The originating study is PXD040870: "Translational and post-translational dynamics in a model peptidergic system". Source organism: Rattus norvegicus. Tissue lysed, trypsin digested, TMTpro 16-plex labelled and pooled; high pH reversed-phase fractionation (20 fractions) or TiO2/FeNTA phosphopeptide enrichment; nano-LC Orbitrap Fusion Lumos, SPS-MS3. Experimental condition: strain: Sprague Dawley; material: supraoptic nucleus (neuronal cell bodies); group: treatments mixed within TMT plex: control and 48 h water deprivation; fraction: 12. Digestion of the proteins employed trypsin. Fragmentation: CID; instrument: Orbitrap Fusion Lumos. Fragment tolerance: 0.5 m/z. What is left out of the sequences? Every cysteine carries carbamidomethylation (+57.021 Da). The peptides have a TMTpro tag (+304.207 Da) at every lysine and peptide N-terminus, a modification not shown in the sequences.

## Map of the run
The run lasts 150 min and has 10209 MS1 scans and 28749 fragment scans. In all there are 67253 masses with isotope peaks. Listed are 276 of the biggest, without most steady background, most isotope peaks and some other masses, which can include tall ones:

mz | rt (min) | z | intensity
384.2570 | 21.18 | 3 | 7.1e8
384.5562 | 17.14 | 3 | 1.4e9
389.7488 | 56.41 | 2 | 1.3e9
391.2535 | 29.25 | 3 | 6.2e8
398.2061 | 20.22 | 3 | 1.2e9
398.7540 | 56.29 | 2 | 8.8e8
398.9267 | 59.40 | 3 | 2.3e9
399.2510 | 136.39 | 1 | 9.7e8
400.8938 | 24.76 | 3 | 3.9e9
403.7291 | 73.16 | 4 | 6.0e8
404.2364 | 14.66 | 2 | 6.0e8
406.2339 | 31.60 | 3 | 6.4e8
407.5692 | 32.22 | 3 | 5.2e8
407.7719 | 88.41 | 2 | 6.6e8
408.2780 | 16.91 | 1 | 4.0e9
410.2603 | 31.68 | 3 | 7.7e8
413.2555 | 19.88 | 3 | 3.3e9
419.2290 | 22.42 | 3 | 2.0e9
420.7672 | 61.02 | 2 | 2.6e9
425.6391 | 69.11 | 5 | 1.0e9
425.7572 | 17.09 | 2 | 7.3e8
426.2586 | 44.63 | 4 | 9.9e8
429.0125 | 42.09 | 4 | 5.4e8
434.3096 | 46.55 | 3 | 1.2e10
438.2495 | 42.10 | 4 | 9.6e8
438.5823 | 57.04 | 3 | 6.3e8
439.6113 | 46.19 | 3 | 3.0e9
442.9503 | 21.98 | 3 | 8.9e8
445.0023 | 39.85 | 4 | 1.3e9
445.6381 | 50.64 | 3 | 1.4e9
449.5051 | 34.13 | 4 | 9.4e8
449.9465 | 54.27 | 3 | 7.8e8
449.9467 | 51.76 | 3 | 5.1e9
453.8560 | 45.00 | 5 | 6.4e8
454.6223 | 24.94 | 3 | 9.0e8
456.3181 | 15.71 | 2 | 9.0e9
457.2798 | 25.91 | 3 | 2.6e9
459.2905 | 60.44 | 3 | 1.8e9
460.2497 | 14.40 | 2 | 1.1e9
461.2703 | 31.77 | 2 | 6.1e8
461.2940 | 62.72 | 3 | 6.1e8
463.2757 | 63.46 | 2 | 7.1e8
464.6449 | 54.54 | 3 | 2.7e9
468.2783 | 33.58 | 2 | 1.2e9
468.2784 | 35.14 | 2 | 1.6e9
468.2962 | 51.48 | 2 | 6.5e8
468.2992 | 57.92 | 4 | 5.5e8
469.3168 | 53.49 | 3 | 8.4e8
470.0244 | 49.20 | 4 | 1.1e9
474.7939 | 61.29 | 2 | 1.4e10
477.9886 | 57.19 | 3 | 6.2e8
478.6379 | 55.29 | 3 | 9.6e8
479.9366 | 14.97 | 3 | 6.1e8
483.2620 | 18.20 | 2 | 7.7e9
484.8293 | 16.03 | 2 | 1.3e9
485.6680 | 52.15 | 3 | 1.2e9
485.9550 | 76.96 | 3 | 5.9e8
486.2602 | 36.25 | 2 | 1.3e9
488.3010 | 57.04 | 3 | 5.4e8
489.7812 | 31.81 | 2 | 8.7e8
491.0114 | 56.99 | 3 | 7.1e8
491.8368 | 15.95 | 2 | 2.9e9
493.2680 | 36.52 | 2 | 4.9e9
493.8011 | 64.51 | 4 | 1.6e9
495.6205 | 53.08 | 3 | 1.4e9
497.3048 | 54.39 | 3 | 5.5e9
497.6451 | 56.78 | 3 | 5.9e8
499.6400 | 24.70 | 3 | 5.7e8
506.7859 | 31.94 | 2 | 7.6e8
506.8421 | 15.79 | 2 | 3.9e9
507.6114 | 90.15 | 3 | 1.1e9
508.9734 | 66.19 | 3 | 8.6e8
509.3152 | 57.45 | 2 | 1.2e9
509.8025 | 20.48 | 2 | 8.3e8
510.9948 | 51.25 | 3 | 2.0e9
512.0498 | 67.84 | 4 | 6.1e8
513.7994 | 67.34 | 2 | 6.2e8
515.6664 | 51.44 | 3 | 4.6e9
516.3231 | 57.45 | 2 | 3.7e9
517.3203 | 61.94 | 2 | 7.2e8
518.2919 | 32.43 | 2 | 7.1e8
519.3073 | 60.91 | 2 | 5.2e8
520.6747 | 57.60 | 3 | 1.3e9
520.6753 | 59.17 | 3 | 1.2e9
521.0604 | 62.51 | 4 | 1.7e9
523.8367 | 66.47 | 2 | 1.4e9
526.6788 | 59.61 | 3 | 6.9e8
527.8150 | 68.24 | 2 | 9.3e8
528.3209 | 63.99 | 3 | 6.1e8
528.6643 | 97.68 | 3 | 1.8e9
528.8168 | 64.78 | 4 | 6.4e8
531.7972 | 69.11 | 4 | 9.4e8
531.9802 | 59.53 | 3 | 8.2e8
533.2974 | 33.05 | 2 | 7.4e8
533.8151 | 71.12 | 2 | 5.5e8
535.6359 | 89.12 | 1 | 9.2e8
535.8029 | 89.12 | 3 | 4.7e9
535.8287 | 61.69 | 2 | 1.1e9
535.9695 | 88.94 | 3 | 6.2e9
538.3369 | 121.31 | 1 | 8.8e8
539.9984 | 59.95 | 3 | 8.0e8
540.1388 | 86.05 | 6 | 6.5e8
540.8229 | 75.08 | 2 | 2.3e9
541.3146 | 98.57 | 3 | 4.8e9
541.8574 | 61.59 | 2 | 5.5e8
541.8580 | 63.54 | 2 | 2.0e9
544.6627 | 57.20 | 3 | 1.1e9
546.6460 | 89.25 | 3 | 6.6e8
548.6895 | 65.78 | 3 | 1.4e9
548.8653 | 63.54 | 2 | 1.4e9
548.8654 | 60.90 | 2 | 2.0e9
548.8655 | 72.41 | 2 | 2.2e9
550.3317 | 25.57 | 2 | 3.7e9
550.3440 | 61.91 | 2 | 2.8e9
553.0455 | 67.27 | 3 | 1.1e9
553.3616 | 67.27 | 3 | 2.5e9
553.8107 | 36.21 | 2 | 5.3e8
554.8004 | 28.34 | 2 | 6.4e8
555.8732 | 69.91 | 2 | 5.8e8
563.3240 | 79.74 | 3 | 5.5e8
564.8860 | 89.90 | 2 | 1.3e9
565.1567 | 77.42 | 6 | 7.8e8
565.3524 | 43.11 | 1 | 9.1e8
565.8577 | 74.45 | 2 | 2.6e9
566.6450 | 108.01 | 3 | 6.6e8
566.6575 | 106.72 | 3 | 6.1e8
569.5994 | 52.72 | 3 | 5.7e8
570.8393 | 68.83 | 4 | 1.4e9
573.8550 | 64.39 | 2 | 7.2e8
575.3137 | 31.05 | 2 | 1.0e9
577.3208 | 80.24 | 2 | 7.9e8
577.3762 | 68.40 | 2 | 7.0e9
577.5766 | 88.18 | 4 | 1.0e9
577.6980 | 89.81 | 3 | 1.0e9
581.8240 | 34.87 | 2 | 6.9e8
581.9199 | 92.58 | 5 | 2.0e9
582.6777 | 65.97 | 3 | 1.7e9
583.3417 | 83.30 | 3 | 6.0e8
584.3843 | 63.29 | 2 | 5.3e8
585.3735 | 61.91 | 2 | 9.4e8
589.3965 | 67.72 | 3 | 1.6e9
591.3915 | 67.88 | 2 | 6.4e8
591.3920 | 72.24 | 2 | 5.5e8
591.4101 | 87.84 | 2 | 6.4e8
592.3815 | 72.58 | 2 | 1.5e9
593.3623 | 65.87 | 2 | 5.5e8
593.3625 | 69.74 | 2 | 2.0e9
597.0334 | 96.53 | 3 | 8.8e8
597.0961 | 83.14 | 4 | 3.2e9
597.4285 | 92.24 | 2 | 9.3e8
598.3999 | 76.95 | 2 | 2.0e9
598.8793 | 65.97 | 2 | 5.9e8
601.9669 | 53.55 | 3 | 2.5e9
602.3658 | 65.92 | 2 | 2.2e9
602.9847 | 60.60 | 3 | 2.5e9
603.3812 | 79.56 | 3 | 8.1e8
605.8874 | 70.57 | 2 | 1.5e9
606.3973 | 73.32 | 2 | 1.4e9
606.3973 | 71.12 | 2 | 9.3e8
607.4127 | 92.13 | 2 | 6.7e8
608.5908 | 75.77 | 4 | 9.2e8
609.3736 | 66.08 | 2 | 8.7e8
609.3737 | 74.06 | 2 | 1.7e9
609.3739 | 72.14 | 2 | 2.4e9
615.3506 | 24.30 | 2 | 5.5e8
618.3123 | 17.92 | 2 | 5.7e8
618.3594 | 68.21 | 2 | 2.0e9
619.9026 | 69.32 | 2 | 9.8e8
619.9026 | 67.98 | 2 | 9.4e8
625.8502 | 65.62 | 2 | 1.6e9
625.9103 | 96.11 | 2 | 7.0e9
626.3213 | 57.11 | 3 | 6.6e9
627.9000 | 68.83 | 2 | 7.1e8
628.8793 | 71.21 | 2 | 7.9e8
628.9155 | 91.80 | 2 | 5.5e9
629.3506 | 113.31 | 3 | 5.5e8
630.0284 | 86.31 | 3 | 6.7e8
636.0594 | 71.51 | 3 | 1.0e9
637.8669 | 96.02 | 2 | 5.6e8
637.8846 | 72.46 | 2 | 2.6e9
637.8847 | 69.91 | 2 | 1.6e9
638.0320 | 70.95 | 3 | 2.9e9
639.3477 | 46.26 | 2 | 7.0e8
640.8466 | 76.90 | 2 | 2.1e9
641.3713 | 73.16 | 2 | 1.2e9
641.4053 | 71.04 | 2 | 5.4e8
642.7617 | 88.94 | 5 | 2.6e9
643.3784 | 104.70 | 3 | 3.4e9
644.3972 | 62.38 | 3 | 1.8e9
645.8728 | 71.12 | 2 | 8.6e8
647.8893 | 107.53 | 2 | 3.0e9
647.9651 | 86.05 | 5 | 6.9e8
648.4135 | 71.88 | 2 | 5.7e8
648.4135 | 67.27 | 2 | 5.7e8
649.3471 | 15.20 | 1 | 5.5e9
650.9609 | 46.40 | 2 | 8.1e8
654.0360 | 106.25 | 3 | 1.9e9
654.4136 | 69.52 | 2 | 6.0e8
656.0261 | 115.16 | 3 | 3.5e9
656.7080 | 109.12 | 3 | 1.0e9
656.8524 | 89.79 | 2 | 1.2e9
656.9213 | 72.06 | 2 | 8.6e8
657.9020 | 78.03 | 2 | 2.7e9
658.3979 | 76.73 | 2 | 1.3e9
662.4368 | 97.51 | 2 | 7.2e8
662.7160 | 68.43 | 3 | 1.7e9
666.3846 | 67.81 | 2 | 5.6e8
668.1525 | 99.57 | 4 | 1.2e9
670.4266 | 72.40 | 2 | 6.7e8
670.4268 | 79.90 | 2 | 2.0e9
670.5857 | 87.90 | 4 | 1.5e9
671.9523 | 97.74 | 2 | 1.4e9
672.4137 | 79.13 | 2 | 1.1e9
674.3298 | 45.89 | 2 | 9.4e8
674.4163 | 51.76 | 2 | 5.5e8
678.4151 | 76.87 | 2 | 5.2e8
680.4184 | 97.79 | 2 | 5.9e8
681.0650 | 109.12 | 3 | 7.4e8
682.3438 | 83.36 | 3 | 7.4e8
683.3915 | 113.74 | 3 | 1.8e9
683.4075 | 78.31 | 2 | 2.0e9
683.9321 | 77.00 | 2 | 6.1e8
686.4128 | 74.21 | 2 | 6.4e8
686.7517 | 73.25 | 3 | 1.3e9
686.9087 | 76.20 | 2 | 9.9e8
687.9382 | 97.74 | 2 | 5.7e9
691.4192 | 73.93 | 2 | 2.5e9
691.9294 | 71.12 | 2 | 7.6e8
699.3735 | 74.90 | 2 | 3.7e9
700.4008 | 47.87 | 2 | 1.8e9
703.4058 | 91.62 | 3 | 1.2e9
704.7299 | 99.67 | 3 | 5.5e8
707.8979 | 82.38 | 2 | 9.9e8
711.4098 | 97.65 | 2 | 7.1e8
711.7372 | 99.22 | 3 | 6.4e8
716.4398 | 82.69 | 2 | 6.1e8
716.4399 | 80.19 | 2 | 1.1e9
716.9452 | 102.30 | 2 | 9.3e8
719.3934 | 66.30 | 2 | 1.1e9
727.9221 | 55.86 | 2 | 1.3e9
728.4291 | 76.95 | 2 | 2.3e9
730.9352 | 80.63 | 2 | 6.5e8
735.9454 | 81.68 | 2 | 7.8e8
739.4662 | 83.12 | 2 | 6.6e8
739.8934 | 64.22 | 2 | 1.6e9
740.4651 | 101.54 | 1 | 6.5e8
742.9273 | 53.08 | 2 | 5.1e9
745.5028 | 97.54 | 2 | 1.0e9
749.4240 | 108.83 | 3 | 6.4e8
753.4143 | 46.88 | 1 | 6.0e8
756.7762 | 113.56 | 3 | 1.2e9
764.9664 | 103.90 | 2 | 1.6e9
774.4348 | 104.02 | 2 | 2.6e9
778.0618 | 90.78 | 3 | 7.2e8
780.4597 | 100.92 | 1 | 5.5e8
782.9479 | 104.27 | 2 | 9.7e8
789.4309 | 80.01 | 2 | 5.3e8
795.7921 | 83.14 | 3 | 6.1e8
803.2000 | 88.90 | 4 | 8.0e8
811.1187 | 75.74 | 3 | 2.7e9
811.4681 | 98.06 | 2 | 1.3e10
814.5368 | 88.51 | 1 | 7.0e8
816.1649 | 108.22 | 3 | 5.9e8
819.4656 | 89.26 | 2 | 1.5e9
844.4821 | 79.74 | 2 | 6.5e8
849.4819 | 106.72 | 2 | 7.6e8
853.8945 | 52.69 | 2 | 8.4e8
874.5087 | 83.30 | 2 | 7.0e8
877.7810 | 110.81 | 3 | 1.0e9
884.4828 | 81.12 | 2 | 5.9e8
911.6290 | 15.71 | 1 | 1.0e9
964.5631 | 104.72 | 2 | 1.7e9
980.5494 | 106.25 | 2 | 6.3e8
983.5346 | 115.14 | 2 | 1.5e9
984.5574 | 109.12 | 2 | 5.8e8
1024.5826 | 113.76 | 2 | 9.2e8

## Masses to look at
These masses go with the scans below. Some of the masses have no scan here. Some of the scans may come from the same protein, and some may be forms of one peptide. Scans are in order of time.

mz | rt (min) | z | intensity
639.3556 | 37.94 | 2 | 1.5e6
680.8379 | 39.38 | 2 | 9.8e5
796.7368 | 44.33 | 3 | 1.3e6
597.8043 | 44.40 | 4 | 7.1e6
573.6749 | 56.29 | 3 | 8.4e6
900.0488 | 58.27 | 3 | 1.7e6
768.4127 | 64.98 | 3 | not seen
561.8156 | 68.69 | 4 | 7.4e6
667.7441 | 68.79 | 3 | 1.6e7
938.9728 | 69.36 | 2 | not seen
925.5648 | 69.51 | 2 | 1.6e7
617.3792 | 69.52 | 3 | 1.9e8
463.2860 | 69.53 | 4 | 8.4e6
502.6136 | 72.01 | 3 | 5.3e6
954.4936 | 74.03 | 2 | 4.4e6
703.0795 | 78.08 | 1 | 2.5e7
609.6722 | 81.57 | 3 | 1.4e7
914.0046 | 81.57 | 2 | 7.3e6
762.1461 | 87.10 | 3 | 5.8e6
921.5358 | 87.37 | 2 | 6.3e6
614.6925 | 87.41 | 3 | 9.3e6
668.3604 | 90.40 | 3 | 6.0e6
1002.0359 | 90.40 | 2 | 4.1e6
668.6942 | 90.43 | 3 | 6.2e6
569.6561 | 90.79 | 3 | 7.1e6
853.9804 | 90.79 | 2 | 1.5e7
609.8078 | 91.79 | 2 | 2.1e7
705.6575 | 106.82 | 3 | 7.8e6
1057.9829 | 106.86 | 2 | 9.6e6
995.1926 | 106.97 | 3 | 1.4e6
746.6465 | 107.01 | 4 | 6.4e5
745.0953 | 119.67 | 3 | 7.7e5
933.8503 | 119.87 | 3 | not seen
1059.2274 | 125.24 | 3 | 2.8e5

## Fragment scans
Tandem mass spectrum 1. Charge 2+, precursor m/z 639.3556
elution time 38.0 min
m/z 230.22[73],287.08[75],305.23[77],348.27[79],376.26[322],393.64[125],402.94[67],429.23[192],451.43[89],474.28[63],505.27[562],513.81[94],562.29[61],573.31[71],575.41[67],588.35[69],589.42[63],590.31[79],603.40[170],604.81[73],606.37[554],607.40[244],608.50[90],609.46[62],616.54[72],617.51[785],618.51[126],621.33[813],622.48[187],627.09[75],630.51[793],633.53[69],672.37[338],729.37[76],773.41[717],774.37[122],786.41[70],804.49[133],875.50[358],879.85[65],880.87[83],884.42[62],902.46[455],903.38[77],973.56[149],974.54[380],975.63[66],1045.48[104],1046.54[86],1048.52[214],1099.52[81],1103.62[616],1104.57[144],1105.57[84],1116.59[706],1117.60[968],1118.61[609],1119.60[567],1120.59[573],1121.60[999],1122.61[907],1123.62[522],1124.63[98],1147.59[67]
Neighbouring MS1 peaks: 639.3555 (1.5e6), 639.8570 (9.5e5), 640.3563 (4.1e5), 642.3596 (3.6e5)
Best hit: AETPTAVER
Probability correct: 0.99
Interpreted peaks: {"y2-NH3": 287.08, "a1": 348.27, "b1": 376.26, "y4": 474.28, "b2": 505.27, "y5": 575.41, "b3-H2O": 588.35, "b3": 606.37, "b3 13C": 607.40, "p-H2O 2+": 630.51, "y6": 672.37, "y7": 773.41, "y7 13C": 774.37, "b5-H2O": 786.41, "b5": 804.49, "b6": 875.50, "y8-H2O": 884.42, "y8": 902.46, "y8 13C": 903.38, "b7": 974.54, "b7 13C": 975.63, "b8": 1103.62, "b8 13C": 1104.57}

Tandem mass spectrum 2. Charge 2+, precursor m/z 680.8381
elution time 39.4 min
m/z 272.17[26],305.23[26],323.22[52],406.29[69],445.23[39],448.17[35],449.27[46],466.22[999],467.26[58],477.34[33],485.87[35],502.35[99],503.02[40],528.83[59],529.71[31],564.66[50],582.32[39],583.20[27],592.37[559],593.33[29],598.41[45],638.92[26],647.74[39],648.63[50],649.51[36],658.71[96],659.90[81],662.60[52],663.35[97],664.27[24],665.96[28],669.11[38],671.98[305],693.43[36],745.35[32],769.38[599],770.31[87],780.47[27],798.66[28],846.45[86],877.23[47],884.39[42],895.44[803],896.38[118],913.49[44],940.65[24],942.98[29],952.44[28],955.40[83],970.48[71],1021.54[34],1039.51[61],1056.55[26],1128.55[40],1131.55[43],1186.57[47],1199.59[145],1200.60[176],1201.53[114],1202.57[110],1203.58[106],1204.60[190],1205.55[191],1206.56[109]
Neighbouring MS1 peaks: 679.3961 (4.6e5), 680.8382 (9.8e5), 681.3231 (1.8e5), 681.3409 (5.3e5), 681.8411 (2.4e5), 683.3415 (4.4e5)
Best hit: TADTSDGSFR
Probability correct: 0.99
Interpreted peaks: {"y2-NH3": 305.23, "b1": 406.29, "y4": 466.22, "y4 13C": 467.26, "b2": 477.34, "b3": 592.37, "b3 13C": 593.33, "p-H2O 2+": 671.98, "b4": 693.43, "y7": 769.38, "y7 13C": 770.31, "b5": 780.47, "y8": 884.39, "b6": 895.44, "b6 13C": 896.38, "b7": 952.44, "y9": 955.40, "b8-H2O": 1021.54, "b8": 1039.51, "b9": 1186.57}

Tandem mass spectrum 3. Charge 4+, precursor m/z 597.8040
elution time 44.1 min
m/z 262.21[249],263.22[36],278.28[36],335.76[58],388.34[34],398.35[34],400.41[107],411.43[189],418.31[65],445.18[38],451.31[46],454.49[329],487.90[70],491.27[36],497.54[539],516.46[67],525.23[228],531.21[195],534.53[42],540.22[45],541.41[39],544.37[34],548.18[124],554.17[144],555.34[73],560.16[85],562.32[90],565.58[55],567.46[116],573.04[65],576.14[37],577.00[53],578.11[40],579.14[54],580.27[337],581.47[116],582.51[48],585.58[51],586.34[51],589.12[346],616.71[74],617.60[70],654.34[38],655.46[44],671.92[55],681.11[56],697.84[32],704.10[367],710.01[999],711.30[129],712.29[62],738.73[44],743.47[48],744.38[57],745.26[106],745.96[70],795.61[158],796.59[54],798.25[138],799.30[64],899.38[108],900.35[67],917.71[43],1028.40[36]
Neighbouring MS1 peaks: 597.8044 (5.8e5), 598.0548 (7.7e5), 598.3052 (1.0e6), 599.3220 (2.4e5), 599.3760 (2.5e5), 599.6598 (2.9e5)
Best hit: LHDEKEETSGNYDSR
Probability correct: 0.99
Interpreted peaks: {"y2": 262.21, "b4 2+": 400.41, "b1": 418.31, "b7 3+": 497.54, "y4": 540.22, "b9 3+": 560.16, "y5": 654.34, "b13 3+": 710.01, "y6": 711.30, "y6 13C": 712.29, "b7 2+": 745.26, "y11 2+": 795.61, "y7": 798.25, "y8": 899.38, "y8 13C": 900.35, "y9": 1028.40}

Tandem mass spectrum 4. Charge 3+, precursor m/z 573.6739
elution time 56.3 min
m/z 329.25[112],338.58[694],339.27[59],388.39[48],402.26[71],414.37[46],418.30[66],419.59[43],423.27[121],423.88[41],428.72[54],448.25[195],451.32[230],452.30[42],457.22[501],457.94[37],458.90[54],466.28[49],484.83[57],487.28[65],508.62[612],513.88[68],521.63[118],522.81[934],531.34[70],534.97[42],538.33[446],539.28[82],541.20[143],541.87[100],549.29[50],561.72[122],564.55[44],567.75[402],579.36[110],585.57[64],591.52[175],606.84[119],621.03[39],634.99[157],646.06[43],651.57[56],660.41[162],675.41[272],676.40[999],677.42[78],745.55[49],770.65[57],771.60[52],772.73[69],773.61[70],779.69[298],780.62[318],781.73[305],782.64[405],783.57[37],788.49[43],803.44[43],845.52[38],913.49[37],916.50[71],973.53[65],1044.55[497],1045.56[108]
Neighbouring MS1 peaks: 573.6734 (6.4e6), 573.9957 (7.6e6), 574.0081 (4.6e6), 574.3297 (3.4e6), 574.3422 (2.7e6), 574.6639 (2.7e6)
Best hit: LLEQGAGAHSK
Probability correct: 0.99
Interpreted peaks: {"y5 2+": 402.26, "b1": 418.30, "b5 2+": 423.27, "y1": 451.32, "y1 13C": 452.30, "b6 2+": 458.90, "y7 2+": 466.28, "b7 2+": 487.28, "b8 2+": 522.81, "b2": 531.34, "y2": 538.33, "y2 13C": 539.28, "p-H2O 3+": 567.75, "b9 2+": 591.52, "b10 2+": 634.99, "y10 2+": 651.57, "b3": 660.41, "y3": 675.41, "b4": 788.49, "y5": 803.44, "b5": 845.52, "y7-H2O": 913.49, "b6": 916.50, "b7": 973.53, "b8": 1044.55, "b8 13C": 1045.56}

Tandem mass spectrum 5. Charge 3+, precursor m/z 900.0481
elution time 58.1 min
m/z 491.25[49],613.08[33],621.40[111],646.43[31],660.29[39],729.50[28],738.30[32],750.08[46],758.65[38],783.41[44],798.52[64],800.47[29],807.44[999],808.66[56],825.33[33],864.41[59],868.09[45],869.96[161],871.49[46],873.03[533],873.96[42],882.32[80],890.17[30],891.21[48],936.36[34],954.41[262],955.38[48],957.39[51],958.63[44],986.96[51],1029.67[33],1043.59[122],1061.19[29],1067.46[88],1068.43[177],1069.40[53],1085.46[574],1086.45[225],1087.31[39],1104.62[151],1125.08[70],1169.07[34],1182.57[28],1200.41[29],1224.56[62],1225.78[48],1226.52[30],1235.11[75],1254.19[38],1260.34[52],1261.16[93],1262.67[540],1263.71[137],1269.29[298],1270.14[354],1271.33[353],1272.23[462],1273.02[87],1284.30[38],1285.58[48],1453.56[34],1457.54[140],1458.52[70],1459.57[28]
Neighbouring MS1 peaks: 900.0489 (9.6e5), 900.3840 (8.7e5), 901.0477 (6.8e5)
Best hit: GESCSEMRPCDQSSGLYCDR
Probability correct: 0.99
Interpreted peaks: {"b2": 491.25, "b8 2+": 621.40, "y12 2+": 729.50, "b4": 738.30, "y6": 783.41, "y13 2+ or b11 2+": 807.44, "b5": 825.33, "b12 2+": 871.49, "y14 2+": 873.03, "b6-H2O": 936.36, "b6": 954.41, "b6 13C": 955.38, "y8": 957.39, "b15 2+": 986.96, "b16 2+": 1043.59, "b7-H2O or y9-H2O": 1067.46, "y9-NH3 or b7-NH3": 1068.43, "y9 or b7": 1085.46, "y18 2+": 1104.62, "b17 2+": 1125.08, "y19 2+": 1169.07, "y10": 1200.41, "b8-NH3": 1224.56, "b19 2+": 1262.67, "y12": 1457.54, "y12 13C": 1458.52}

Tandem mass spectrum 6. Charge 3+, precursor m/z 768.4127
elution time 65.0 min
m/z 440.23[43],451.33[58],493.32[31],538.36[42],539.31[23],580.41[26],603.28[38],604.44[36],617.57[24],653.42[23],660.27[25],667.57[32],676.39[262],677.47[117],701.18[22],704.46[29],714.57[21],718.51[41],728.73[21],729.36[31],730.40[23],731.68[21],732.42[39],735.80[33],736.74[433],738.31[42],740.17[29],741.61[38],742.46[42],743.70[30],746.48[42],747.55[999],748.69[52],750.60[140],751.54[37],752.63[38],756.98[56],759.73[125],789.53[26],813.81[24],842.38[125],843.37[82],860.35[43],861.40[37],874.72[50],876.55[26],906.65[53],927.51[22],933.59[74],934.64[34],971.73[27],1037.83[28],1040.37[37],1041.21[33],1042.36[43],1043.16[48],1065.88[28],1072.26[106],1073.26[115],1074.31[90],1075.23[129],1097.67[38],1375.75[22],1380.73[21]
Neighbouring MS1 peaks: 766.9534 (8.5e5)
Best hit: unknown

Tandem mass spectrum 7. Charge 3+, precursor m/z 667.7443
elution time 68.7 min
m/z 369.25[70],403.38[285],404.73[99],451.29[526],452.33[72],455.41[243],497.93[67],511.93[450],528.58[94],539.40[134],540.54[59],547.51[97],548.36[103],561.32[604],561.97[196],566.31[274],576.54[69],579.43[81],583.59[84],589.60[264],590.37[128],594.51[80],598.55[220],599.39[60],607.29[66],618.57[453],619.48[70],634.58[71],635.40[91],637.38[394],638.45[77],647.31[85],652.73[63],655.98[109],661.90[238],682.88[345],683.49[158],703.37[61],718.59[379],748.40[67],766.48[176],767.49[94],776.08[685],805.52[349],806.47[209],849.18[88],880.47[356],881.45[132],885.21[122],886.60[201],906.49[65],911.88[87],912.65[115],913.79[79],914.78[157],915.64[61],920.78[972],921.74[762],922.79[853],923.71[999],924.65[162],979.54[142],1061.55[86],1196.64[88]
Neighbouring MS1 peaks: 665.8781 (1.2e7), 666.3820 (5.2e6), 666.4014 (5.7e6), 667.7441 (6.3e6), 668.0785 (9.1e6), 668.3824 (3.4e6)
Best hit: KATLVNEADK
Probability correct: 0.99
Interpreted peaks: {"b1 2+": 369.25, "b2 2+": 404.73, "y1": 451.29, "y1 13C": 452.33, "b3 2+": 455.41, "b4 2+": 511.93, "y2-H2O": 548.36, "b5 2+": 561.32, "y2": 566.31, "b6 2+": 618.57, "y3": 637.38, "y3 13C": 638.45, "p-H2O 3+": 661.90, "b7 2+": 682.88, "b8 2+": 718.59, "y4-H2O": 748.40, "y4": 766.48, "y4 13C": 767.49, "b9 2+": 776.08, "y5": 880.47, "y5 13C": 881.45, "y6": 979.54}

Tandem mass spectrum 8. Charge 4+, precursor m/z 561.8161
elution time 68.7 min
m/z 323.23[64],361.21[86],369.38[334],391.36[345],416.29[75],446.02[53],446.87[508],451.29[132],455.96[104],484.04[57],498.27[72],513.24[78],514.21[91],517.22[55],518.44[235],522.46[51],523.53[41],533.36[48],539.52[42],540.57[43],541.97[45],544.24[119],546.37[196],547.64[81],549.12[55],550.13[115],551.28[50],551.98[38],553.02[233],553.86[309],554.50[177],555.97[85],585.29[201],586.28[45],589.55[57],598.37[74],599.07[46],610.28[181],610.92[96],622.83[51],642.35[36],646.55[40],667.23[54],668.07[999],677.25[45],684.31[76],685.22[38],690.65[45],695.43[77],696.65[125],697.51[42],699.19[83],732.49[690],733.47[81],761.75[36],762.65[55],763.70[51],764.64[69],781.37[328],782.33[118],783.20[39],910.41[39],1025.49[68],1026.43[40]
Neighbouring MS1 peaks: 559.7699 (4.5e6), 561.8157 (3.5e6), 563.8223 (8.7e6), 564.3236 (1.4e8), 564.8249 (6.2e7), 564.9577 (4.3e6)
Best hit: KPSNALDEPVSHWR
Probability correct: 0.99
Interpreted peaks: {"y2": 361.21, "b1 2+": 369.38, "y6 2+": 391.36, "y7-H2O 2+": 446.87, "y7 2+": 455.96, "y3": 498.27, "y8 2+": 513.24, "b4 2+": 518.44, "b5 2+": 553.86, "y4": 585.29, "y4 13C": 586.28, "b6 2+": 610.28, "b7 2+": 668.07, "y5": 684.31, "y5 13C": 685.22, "b8 2+": 732.49, "y6": 781.37, "y6 13C": 782.33, "y7": 910.41, "y8": 1025.49, "y8 13C": 1026.43}

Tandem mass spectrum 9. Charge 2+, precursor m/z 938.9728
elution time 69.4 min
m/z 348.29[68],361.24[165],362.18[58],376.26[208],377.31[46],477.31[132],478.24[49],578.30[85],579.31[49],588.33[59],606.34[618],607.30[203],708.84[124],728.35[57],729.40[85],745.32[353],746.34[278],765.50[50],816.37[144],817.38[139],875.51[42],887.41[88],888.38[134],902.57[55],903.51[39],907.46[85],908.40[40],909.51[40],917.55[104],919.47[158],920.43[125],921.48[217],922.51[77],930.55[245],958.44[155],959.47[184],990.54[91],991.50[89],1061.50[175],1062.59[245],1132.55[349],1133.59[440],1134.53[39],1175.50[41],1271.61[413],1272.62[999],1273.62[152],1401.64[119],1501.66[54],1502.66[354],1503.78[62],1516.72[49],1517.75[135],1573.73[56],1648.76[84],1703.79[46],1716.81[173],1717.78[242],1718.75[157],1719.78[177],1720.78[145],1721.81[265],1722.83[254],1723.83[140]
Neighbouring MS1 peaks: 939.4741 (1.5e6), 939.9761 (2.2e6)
Best hit: ATEPSEAAAPTGEWR
Probability correct: 0.99
Interpreted peaks: {"a1": 348.29, "y2": 361.24, "y2 13C": 362.18, "b1": 376.26, "b1 13C": 377.31, "b2": 477.31, "b2 13C": 478.24, "a3": 578.30, "b3-H2O": 588.33, "b3": 606.34, "b3 13C": 607.30, "y6-NH3": 728.35, "y6": 745.32, "y7": 816.37, "y8": 887.41, "b6": 919.47, "y9": 958.44, "b7": 990.54, "b8": 1061.50, "b9": 1132.55, "y12": 1271.61, "y14": 1501.66, "b13": 1516.72}

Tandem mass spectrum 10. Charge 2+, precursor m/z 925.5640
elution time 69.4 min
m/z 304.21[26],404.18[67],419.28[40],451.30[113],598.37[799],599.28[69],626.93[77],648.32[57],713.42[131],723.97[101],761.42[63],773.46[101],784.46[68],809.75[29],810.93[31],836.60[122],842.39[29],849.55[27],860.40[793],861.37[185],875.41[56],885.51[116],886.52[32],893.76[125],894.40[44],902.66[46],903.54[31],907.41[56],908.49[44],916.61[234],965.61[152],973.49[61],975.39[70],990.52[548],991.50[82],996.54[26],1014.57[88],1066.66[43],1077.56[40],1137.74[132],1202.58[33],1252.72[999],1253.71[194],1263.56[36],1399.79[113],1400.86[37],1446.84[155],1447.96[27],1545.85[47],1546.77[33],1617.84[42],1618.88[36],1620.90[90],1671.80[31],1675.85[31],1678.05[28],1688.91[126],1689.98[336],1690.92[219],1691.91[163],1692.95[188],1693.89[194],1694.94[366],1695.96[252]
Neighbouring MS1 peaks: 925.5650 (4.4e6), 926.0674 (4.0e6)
Best hit: VKETADFK
Probability correct: 0.99
Interpreted peaks: {"b1": 404.18, "y1": 451.30, "y2": 598.37, "y2 13C": 599.28, "b6 2+": 626.93, "y3": 713.42, "y7 2+": 723.97, "y4": 784.46, "b2": 836.60, "y5": 885.51, "y5 13C": 886.52, "p-H2O 2+": 916.61, "b3": 965.61, "y6-H2O": 996.54, "y6": 1014.57, "b4": 1066.66, "b5": 1137.74, "b6": 1252.72, "b6 13C": 1253.71, "b7": 1399.79, "b7 13C": 1400.86, "y7": 1446.84, "y7 13C": 1447.96}

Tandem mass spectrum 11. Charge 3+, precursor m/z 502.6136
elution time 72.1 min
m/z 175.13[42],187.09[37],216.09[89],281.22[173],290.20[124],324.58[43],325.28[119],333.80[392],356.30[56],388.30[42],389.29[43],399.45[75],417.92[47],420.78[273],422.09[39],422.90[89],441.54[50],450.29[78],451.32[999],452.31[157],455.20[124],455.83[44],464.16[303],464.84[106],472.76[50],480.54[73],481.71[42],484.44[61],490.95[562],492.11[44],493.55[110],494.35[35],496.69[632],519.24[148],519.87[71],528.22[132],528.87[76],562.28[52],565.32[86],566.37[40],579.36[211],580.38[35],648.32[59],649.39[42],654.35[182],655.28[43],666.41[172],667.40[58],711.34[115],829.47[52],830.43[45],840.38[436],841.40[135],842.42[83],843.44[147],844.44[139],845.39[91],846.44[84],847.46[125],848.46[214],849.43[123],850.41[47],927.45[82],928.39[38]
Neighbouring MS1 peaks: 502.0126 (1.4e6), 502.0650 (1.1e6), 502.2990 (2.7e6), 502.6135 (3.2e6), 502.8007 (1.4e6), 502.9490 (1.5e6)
Best hit: WYGESQK
Probability correct: 0.99
Interpreted peaks: {"y2 2+": 290.20, "y3 2+": 333.80, "b4 2+": 420.78, "y1": 451.32, "y1 13C": 452.31, "b5-H2O 2+": 455.20, "b5 2+": 464.16, "p-H2O 3+": 496.69, "b6-H2O 2+": 519.24, "b6 2+": 528.22, "y2": 579.36, "y2 13C": 580.38, "y3-H2O": 648.32, "b2": 654.35, "b2 13C": 655.28, "y3": 666.41, "y3 13C": 667.40, "b3": 711.34, "b4": 840.38, "b4 13C": 841.40, "b5": 927.45, "b5 13C": 928.39}

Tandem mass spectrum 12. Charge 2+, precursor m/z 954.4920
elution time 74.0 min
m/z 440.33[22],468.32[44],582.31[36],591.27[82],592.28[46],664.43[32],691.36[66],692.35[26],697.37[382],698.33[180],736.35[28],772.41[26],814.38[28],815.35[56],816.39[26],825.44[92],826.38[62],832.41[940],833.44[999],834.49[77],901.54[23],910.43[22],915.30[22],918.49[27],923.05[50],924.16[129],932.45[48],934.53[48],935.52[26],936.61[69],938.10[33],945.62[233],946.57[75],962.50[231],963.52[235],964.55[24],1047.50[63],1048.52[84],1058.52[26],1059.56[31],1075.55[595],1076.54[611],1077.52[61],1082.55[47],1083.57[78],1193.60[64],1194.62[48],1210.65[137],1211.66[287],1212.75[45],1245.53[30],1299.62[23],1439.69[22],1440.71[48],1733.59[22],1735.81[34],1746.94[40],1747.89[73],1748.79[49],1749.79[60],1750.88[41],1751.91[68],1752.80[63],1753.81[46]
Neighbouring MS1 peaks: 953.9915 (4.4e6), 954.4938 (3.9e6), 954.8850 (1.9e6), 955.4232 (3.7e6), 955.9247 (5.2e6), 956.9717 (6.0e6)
Best hit: YNDQHIPGSPFTAR at M+1
Probability correct: 0.98
Interpreted peaks: {"a1": 440.33, "b1": 468.32, "b2": 582.31, "y5": 591.27, "b3": 697.37, "b3 13C": 698.33, "y8-H2O": 814.38, "y8-NH3": 815.35, "y8-NH3 13C": 816.39, "b4": 825.44, "b4 13C": 826.38, "y8": 832.41, "a5": 934.53, "b5": 962.50, "a6": 1047.50, "b6-NH3": 1058.52, "b6": 1075.55, "y10": 1082.55, "y11-NH3": 1193.60, "y11-NH3 13C": 1194.62, "y11": 1210.65, "b8-H2O": 1211.66, "b9-NH3": 1299.62, "y13": 1439.69}

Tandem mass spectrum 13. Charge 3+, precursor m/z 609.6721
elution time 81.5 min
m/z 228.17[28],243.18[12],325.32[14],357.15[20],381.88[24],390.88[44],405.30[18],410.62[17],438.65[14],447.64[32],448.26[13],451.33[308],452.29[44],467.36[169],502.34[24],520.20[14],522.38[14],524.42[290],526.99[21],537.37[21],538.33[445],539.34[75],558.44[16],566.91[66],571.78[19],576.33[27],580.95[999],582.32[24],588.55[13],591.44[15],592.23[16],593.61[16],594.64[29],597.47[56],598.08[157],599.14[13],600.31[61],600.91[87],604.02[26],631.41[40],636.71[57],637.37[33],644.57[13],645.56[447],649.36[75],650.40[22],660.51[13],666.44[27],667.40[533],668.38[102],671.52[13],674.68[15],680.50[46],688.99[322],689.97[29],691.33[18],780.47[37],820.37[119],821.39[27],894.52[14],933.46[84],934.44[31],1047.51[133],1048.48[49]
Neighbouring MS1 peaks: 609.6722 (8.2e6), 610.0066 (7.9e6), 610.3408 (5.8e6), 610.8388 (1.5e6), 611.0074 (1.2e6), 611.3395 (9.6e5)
Best hit: AAEDELNIESK
Probability correct: 0.99
Interpreted peaks: {"y4 2+": 390.88, "y1": 451.33, "y1 13C": 452.29, "b6 2+": 467.36, "b7 2+": 524.42, "y2": 538.33, "y2 13C": 539.34, "b3": 576.33, "b8 2+": 580.95, "b9 2+": 645.56, "y3-H2O": 649.36, "y3": 667.40, "y3 13C": 668.38, "b10 2+": 688.99, "y4": 780.47, "b5": 820.37, "b5 13C": 821.39, "y5": 894.52, "b6": 933.46, "b6 13C": 934.44, "b7": 1047.51, "b7 13C": 1048.48}

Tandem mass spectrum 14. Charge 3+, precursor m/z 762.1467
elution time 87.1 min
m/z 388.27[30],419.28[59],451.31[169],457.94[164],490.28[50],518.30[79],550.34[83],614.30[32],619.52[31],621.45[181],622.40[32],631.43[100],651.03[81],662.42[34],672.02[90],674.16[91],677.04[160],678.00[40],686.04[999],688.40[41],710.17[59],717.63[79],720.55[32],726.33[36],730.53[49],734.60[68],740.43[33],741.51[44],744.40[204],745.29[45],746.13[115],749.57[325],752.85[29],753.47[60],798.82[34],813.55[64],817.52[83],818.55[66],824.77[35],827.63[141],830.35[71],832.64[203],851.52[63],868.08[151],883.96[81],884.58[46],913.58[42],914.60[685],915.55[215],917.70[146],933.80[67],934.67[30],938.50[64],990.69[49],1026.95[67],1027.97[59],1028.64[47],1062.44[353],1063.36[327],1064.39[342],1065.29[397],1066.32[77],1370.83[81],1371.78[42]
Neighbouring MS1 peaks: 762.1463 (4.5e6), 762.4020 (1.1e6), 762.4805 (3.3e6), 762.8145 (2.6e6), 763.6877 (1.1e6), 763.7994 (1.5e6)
Best hit: NVLGYSKPPVAVK
Probability correct: 0.99
Interpreted peaks: {"b1": 419.28, "y1": 451.31, "y6 2+": 457.94, "a2": 490.28, "b2": 518.30, "y2": 550.34, "y3": 621.45, "y3 13C": 622.40, "b3": 631.43, "y7 2+": 674.16, "b7-H2O 2+": 677.04, "b7 2+": 686.04, "b4": 688.40, "y8 2+": 717.63, "y4": 720.55, "b8 2+": 734.60, "y5": 817.52, "y10 2+": 827.63, "b10 2+": 832.64, "b5": 851.52, "b11 2+": 868.08, "y11 2+": 883.96, "y6": 914.60, "y6 13C": 915.55, "b12 2+": 917.70, "y12 2+": 933.80, "b6": 938.50, "b7": 1370.83, "b7 13C": 1371.78}

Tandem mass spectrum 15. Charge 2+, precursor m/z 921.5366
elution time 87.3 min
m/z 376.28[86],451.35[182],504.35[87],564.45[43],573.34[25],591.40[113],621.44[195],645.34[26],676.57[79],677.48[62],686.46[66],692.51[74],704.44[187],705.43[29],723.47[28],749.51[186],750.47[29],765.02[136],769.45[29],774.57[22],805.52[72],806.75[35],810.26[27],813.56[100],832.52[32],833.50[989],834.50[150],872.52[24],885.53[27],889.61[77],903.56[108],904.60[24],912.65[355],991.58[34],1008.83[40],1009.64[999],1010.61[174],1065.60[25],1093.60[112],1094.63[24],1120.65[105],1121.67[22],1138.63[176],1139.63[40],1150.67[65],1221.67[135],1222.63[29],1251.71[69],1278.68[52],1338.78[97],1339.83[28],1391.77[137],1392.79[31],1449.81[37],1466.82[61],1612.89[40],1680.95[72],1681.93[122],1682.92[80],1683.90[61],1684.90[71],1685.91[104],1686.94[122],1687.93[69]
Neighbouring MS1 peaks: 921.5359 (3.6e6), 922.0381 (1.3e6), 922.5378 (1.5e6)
Best hit: AQSLEPYGAGLK
Probability correct: 0.99
Interpreted peaks: {"b1": 376.28, "y1": 451.35, "b2": 504.35, "y2": 564.45, "b3-H2O": 573.34, "b3": 591.40, "y3": 621.44, "a4": 676.57, "b4-H2O": 686.46, "y4": 692.51, "b4": 704.44, "b4 13C": 705.43, "y5": 749.51, "y5 13C": 750.47, "a5": 805.52, "b5": 833.50, "b5 13C": 834.50, "y7-H2O": 991.58, "y7": 1009.64, "y7 13C": 1010.61, "a7": 1065.60, "b7": 1093.60, "b7 13C": 1094.63, "y8-H2O": 1120.65, "y8": 1138.63, "y8 13C": 1139.63, "b8": 1150.67, "b9": 1221.67, "b9 13C": 1222.63, "y9": 1251.71, "b10": 1278.68, "y10": 1338.78, "y10 13C": 1339.83, "b11": 1391.77, "b11 13C": 1392.79, "y11-NH3": 1449.81, "y11": 1466.82}

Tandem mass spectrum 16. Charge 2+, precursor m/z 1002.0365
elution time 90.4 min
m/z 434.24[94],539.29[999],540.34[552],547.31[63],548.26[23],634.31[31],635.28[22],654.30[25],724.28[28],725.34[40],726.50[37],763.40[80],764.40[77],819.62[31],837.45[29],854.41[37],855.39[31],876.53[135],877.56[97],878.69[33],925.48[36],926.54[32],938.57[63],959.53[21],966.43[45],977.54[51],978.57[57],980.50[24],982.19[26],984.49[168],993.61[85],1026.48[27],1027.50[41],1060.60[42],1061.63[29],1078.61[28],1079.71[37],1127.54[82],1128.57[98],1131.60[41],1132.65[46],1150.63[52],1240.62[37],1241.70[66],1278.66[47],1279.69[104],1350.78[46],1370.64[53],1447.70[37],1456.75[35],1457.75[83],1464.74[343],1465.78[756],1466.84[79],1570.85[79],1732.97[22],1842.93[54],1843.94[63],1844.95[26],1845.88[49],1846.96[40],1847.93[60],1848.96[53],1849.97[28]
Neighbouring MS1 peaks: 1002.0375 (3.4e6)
Best hit: ELSEITTAEADPVAPR
Probability correct: 0.99
Interpreted peaks: {"b1": 434.24, "y5": 539.29, "b2": 547.31, "b2 13C": 548.26, "b3": 634.31, "y6": 654.30, "y7": 725.34, "b4": 763.40, "y8-NH3": 837.45, "y8": 854.41, "b5": 876.53, "b5 13C": 877.56, "y9": 925.48, "b6-H2O": 959.53, "b6": 977.54, "y10": 1026.48, "b7-H2O": 1060.60, "b7-H2O 13C": 1061.63, "b7": 1078.61, "y11": 1127.54, "b8-H2O": 1131.60, "y12": 1240.62, "b9": 1278.66, "b11-NH3": 1447.70, "y14": 1456.75, "b11": 1464.74}

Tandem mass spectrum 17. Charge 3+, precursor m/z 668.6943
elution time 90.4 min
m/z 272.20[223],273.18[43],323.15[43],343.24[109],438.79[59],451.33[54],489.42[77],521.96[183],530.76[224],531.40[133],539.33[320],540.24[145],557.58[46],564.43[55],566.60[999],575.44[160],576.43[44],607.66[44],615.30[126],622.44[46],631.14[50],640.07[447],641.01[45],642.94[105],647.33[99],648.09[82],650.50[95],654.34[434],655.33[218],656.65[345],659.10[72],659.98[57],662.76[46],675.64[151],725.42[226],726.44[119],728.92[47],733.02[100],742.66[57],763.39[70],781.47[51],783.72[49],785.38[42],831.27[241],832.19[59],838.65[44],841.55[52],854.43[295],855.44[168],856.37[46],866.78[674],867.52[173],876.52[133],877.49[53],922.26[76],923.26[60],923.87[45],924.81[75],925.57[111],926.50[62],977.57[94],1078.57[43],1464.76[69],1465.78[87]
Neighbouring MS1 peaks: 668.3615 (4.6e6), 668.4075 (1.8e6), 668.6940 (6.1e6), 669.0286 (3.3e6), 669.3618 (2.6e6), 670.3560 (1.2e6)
Best hit: ELSEITTAEADPVAPR at M+1
Probability correct: 0.99
Interpreted peaks: {"y2": 272.20, "y3": 343.24, "y5": 539.33, "y5 13C": 540.24, "y11 2+": 564.43, "b8-H2O 2+": 566.60, "b8 2+": 575.44, "b9 2+": 640.07, "y6": 654.34, "y6 13C": 655.33, "b10 2+": 675.64, "y7": 725.42, "y7 13C": 726.44, "y14 2+": 728.92, "b11 2+": 733.02, "b4": 763.39, "b12 2+": 781.47, "y15 2+": 785.38, "b13 2+": 831.27, "y8": 854.43, "y8 13C": 855.44, "b14 2+": 866.78, "b5": 876.52, "b5 13C": 877.49, "y9": 925.57, "y9 13C": 926.50, "b6": 977.57, "b7": 1078.57, "b11": 1464.76}

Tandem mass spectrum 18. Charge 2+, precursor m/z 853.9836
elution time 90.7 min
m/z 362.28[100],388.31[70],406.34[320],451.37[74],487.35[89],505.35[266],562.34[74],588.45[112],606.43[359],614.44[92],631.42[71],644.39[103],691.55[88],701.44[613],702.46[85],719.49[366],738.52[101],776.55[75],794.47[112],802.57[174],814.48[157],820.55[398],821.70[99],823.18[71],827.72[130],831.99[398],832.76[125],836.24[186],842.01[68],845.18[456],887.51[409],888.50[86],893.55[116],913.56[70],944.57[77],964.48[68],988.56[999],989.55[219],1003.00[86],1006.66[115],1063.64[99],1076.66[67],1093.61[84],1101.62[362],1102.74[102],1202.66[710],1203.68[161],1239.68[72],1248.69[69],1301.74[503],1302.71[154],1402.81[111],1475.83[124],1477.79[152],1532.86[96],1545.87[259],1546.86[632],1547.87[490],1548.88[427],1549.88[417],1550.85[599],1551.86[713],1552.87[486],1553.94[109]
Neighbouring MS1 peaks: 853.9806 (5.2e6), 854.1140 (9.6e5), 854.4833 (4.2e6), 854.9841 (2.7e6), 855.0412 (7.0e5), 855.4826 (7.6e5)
Best hit: TVTITWGGQNIGR
Probability correct: 0.99
Interpreted peaks: {"b1": 406.34, "b2-H2O": 487.35, "b2": 505.35, "b3-H2O": 588.45, "b3": 606.43, "y6": 644.39, "a4": 691.55, "y7": 701.44, "y7 13C": 702.46, "b4": 719.49, "b5-H2O": 802.57, "b5": 820.55, "b5 13C": 821.70, "p-H2O 2+": 845.18, "y8": 887.51, "y8 13C": 888.50, "y9": 988.56, "y9 13C": 989.55, "b6": 1006.66, "b7": 1063.64, "y10": 1101.62, "y10 13C": 1102.74, "y11": 1202.66, "y11 13C": 1203.68, "b9": 1248.69, "y12": 1301.74, "y12 13C": 1302.71, "b11": 1475.83, "b12": 1532.86}

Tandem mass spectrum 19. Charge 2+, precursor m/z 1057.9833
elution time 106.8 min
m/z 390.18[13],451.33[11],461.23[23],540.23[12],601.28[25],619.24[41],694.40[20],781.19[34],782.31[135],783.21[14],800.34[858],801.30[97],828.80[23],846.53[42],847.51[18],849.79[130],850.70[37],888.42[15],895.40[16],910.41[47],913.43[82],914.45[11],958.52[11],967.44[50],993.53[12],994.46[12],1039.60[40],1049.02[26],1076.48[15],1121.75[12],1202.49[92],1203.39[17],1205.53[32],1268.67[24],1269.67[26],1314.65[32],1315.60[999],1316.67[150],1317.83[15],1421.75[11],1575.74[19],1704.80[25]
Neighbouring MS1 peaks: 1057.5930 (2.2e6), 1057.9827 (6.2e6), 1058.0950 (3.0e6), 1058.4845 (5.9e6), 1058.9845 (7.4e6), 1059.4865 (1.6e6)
Best hit: DGSCSVEYIPYEAGTY
Probability correct: 0.90
Interpreted peaks: {"y5": 540.23, "y7-H2O": 782.31, "y7-H2O 13C": 783.21, "y7": 800.34, "y7 13C": 801.30, "y8-H2O": 895.40, "b6": 910.41, "y8": 913.43, "y8 13C": 914.45, "b7": 1039.60, "p-H2O 2+": 1049.02, "b8": 1202.49, "b8 13C": 1203.39, "y10": 1205.53, "b9": 1315.60, "b9 13C": 1316.67, "b11": 1575.74, "b12": 1704.80}

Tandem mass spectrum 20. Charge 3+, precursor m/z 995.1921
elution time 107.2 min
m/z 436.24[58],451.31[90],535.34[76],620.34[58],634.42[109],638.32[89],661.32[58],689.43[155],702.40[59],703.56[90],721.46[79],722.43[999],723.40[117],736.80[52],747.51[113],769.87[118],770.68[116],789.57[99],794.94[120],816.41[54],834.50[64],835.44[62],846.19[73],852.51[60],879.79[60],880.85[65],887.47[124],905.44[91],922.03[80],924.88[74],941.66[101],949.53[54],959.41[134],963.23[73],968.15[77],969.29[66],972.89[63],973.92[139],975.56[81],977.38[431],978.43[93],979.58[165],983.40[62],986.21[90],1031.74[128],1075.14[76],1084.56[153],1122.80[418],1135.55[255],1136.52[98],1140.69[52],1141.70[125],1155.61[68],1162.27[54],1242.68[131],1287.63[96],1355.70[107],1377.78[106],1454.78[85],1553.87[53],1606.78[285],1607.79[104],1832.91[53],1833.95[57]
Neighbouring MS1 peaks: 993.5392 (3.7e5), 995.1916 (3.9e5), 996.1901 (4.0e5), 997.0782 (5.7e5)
Best hit: WEPTMGEPSSSIPTTVGSLPSSK
Probability correct: 0.90
Interpreted peaks: {"y1": 451.31, "b2": 620.34, "a3 or y11 2+": 689.43, "y4": 722.43, "y4 13C": 723.40, "b11 2+": 747.51, "y13 2+": 789.57, "b12-H2O 2+": 794.94, "b13 2+": 852.51, "y6-NH3": 905.44, "y16 2+": 924.88, "b5": 949.53, "y7": 979.58, "b17 2+": 1031.74, "b19-H2O 2+": 1122.80, "b7": 1135.55, "b7 13C": 1136.52, "y11": 1377.78, "b12": 1606.78, "b12 13C": 1607.79}

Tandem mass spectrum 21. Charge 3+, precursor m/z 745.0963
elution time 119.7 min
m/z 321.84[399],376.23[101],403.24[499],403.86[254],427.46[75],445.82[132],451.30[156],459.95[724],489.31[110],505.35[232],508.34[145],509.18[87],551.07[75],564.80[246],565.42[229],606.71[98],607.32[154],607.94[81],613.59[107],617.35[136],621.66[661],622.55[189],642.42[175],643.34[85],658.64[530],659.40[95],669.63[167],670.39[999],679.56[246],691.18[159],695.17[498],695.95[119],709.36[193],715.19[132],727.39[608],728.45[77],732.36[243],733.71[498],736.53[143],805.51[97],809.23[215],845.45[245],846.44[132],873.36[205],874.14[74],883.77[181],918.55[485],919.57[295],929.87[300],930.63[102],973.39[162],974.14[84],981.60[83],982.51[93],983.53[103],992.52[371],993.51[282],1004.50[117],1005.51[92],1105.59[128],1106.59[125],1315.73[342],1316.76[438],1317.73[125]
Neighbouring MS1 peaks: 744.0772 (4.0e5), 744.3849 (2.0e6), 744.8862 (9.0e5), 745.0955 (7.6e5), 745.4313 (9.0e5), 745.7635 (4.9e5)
Best hit: TVHYLPILFIDQLSNR
Probability correct: 0.99
Interpreted peaks: {"b3 2+": 321.84, "y3": 376.23, "b4 2+": 403.24, "b5 2+": 459.95, "y4": 489.31, "b2": 505.35, "b6 2+": 508.34, "b7 2+": 564.80, "y5": 617.35, "b8 2+": 621.66, "b3": 642.42, "b3 13C": 643.34, "y11 2+": 658.64, "b9 2+": 695.17, "y12 2+": 715.19, "y6": 732.36, "b4": 805.51, "b11 2+": 809.23, "y7": 845.45, "y7 13C": 846.44, "b5": 918.55, "b5 13C": 919.57, "b13 2+": 929.87, "b14 2+": 973.39, "y8": 992.52, "y8 13C": 993.51, "y9": 1105.59, "y11": 1315.73}

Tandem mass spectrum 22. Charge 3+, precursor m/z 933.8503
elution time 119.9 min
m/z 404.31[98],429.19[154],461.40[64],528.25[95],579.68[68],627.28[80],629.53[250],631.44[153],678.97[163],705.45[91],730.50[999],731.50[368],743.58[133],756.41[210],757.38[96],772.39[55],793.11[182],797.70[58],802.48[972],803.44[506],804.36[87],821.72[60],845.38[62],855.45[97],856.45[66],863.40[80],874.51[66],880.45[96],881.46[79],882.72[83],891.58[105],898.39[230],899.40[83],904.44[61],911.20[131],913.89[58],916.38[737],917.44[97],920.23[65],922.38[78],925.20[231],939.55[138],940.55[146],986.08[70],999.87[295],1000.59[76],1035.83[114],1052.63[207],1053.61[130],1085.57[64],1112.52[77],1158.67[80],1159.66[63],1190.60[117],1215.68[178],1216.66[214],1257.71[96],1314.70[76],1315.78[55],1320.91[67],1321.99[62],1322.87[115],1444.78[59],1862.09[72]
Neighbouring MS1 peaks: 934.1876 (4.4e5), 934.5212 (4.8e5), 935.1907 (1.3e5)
Best hit: VQVVPESDVVEVYLHPGAVVFGR
Probability correct: 0.99
Interpreted peaks: {"b1": 404.31, "b9 2+": 629.53, "b3": 631.44, "b10 2+": 678.97, "y7": 705.45, "b4": 730.50, "b4 13C": 731.50, "b11 2+": 743.58, "b12 2+": 793.11, "y8": 802.48, "y8 13C": 803.44, "y15 2+": 821.72, "b13 2+": 874.51, "y9": 939.55, "b15 2+": 999.87, "y19 2+": 1035.83, "y10": 1052.63, "y10 13C": 1053.61, "y20 2+": 1085.57, "b8": 1158.67, "b8 13C": 1159.66, "y11": 1215.68, "b9": 1257.71, "y12": 1314.70, "y12 13C": 1315.78}

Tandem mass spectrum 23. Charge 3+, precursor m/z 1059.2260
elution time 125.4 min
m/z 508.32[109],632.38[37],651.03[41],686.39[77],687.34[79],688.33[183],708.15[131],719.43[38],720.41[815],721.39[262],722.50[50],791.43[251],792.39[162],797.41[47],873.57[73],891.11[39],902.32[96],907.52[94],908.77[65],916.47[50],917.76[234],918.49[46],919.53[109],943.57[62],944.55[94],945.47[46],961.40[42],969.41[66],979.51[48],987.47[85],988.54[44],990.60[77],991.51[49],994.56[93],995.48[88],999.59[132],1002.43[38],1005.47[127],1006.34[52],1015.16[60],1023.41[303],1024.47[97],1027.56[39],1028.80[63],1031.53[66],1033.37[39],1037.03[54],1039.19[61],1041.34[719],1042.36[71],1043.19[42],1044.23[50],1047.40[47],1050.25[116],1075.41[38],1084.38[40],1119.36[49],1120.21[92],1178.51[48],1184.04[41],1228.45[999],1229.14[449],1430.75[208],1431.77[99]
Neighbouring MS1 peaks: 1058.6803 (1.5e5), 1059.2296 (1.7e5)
Best hit: ITLFQSPEEGWQLYTSAQAPDGK at M+1
Probability correct: 0.60
Lower-ranked matches: ITLFQ[+0.9840]SPEEGWQLYTSAQAPDGK, 0.10; ITLFQSPEEGWQ[+0.9840]LYTSAQAPDGK, 0.10
Interpreted peaks under the best match: {"y2": 508.32, "b3": 632.38, "y4": 720.41, "y4 13C": 721.39, "y5": 791.43, "y5 13C": 792.39, "b5": 907.52, "b13 2+": 917.76, "y6": 919.53, "y7": 990.60, "y7 13C": 991.51, "b6": 994.56, "b19 2+": 1228.45}

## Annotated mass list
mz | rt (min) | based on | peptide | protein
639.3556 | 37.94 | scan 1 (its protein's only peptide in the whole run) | AETPTAVER | Tmem128 (rests on one peptide)
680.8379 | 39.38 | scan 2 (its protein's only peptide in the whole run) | TADTSDGSFR | Crocc (rests on one peptide)
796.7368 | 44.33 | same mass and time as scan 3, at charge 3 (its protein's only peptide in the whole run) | LHDEKEETSGNYDSR | Diaph1 (rests on one peptide)
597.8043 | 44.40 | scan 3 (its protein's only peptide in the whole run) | LHDEKEETSGNYDSR | Diaph1 (rests on one peptide)
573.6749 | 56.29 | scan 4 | LLEQGAGAHSK | Tsc1
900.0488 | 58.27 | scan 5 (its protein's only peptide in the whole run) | GESCSEMRPCDQSSGLYCDR | Ccn3 (rests on one peptide)
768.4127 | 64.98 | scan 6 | not assigned | -
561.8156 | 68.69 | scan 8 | KPSNALDEPVSHWR | Clptm1l
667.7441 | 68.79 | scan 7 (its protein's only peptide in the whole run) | KATLVNEADK | Anpep (rests on one peptide)
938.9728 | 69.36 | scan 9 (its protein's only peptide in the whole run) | ATEPSEAAAPTGEWR | Cnnm3 (rests on one peptide)
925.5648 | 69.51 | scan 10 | VKETADFK | Flna
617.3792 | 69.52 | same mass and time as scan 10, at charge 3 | VKETADFK | Flna
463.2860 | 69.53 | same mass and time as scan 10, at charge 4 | VKETADFK | Flna
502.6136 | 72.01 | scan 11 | WYGESQK | Atad1
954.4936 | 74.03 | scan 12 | YNDQHIPGSPFTAR at M+1 | Flna
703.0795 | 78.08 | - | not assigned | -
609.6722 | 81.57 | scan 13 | AAEDELNIESK | Spg7
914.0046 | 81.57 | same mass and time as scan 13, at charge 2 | AAEDELNIESK | Spg7
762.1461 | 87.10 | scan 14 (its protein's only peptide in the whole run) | NVLGYSKPPVAVK | D2hgdh (rests on one peptide)
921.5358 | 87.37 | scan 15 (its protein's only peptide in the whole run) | AQSLEPYGAGLK | Kank2 (rests on one peptide)
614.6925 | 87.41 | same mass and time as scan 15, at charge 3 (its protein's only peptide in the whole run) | AQSLEPYGAGLK | Kank2 (rests on one peptide)
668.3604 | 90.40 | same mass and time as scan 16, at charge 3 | ELSEITTAEADPVAPR | Tsc1
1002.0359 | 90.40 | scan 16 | ELSEITTAEADPVAPR | Tsc1
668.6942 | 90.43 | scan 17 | ELSEITTAEADPVAPR at M+1 | Tsc1
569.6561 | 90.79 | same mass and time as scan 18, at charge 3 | TVTITWGGQNIGR | Flna
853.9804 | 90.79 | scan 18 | TVTITWGGQNIGR | Flna
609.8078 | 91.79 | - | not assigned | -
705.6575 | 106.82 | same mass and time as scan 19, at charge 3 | DGSCSVEYIPYEAGTY | Flna
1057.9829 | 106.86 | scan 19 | DGSCSVEYIPYEAGTY | Flna
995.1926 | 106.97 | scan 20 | WEPTMGEPSSSIPTTVGSLPSSK | Tsc1
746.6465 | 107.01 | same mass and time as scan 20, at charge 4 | WEPTMGEPSSSIPTTVGSLPSSK | Tsc1
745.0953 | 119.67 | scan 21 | TVHYLPILFIDQLSNR | Clptm1l
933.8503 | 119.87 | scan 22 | VQVVPESDVVEVYLHPGAVVFGR | Spg7
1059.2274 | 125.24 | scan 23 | ITLFQSPEEGWQLYTSAQAPDGK at M+1 (modification uncertain) | Olfm2

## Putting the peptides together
- Scans 4, 16, 17 and 20: 3 peptides of Hamartin (Tsc1, Q9Z136). These scans cover residues 485-500, 652-662 and 1060-1082 of its 1163 residues.
- Scans 8 and 21: 2 peptides of Lipid scramblase CLPTM1L (Clptm1l, A6JUX5). These scans cover residues 159-172 and 207-222 of its 539 residues.
- Scans 10, 12, 18 and 19: 4 peptides of Filamin A (Flna, A0A8I5ZV49). These scans cover residues 497-504, 551-563, 1407-1422 and 1938-1951 of its 2647 residues.
- Scans 13 and 22: 2 peptides of Mitochondrial inner membrane m-AAA protease component paraplegin (Spg7, Q7TT47). These scans cover residues 183-205 and 228-238 of its 781 residues.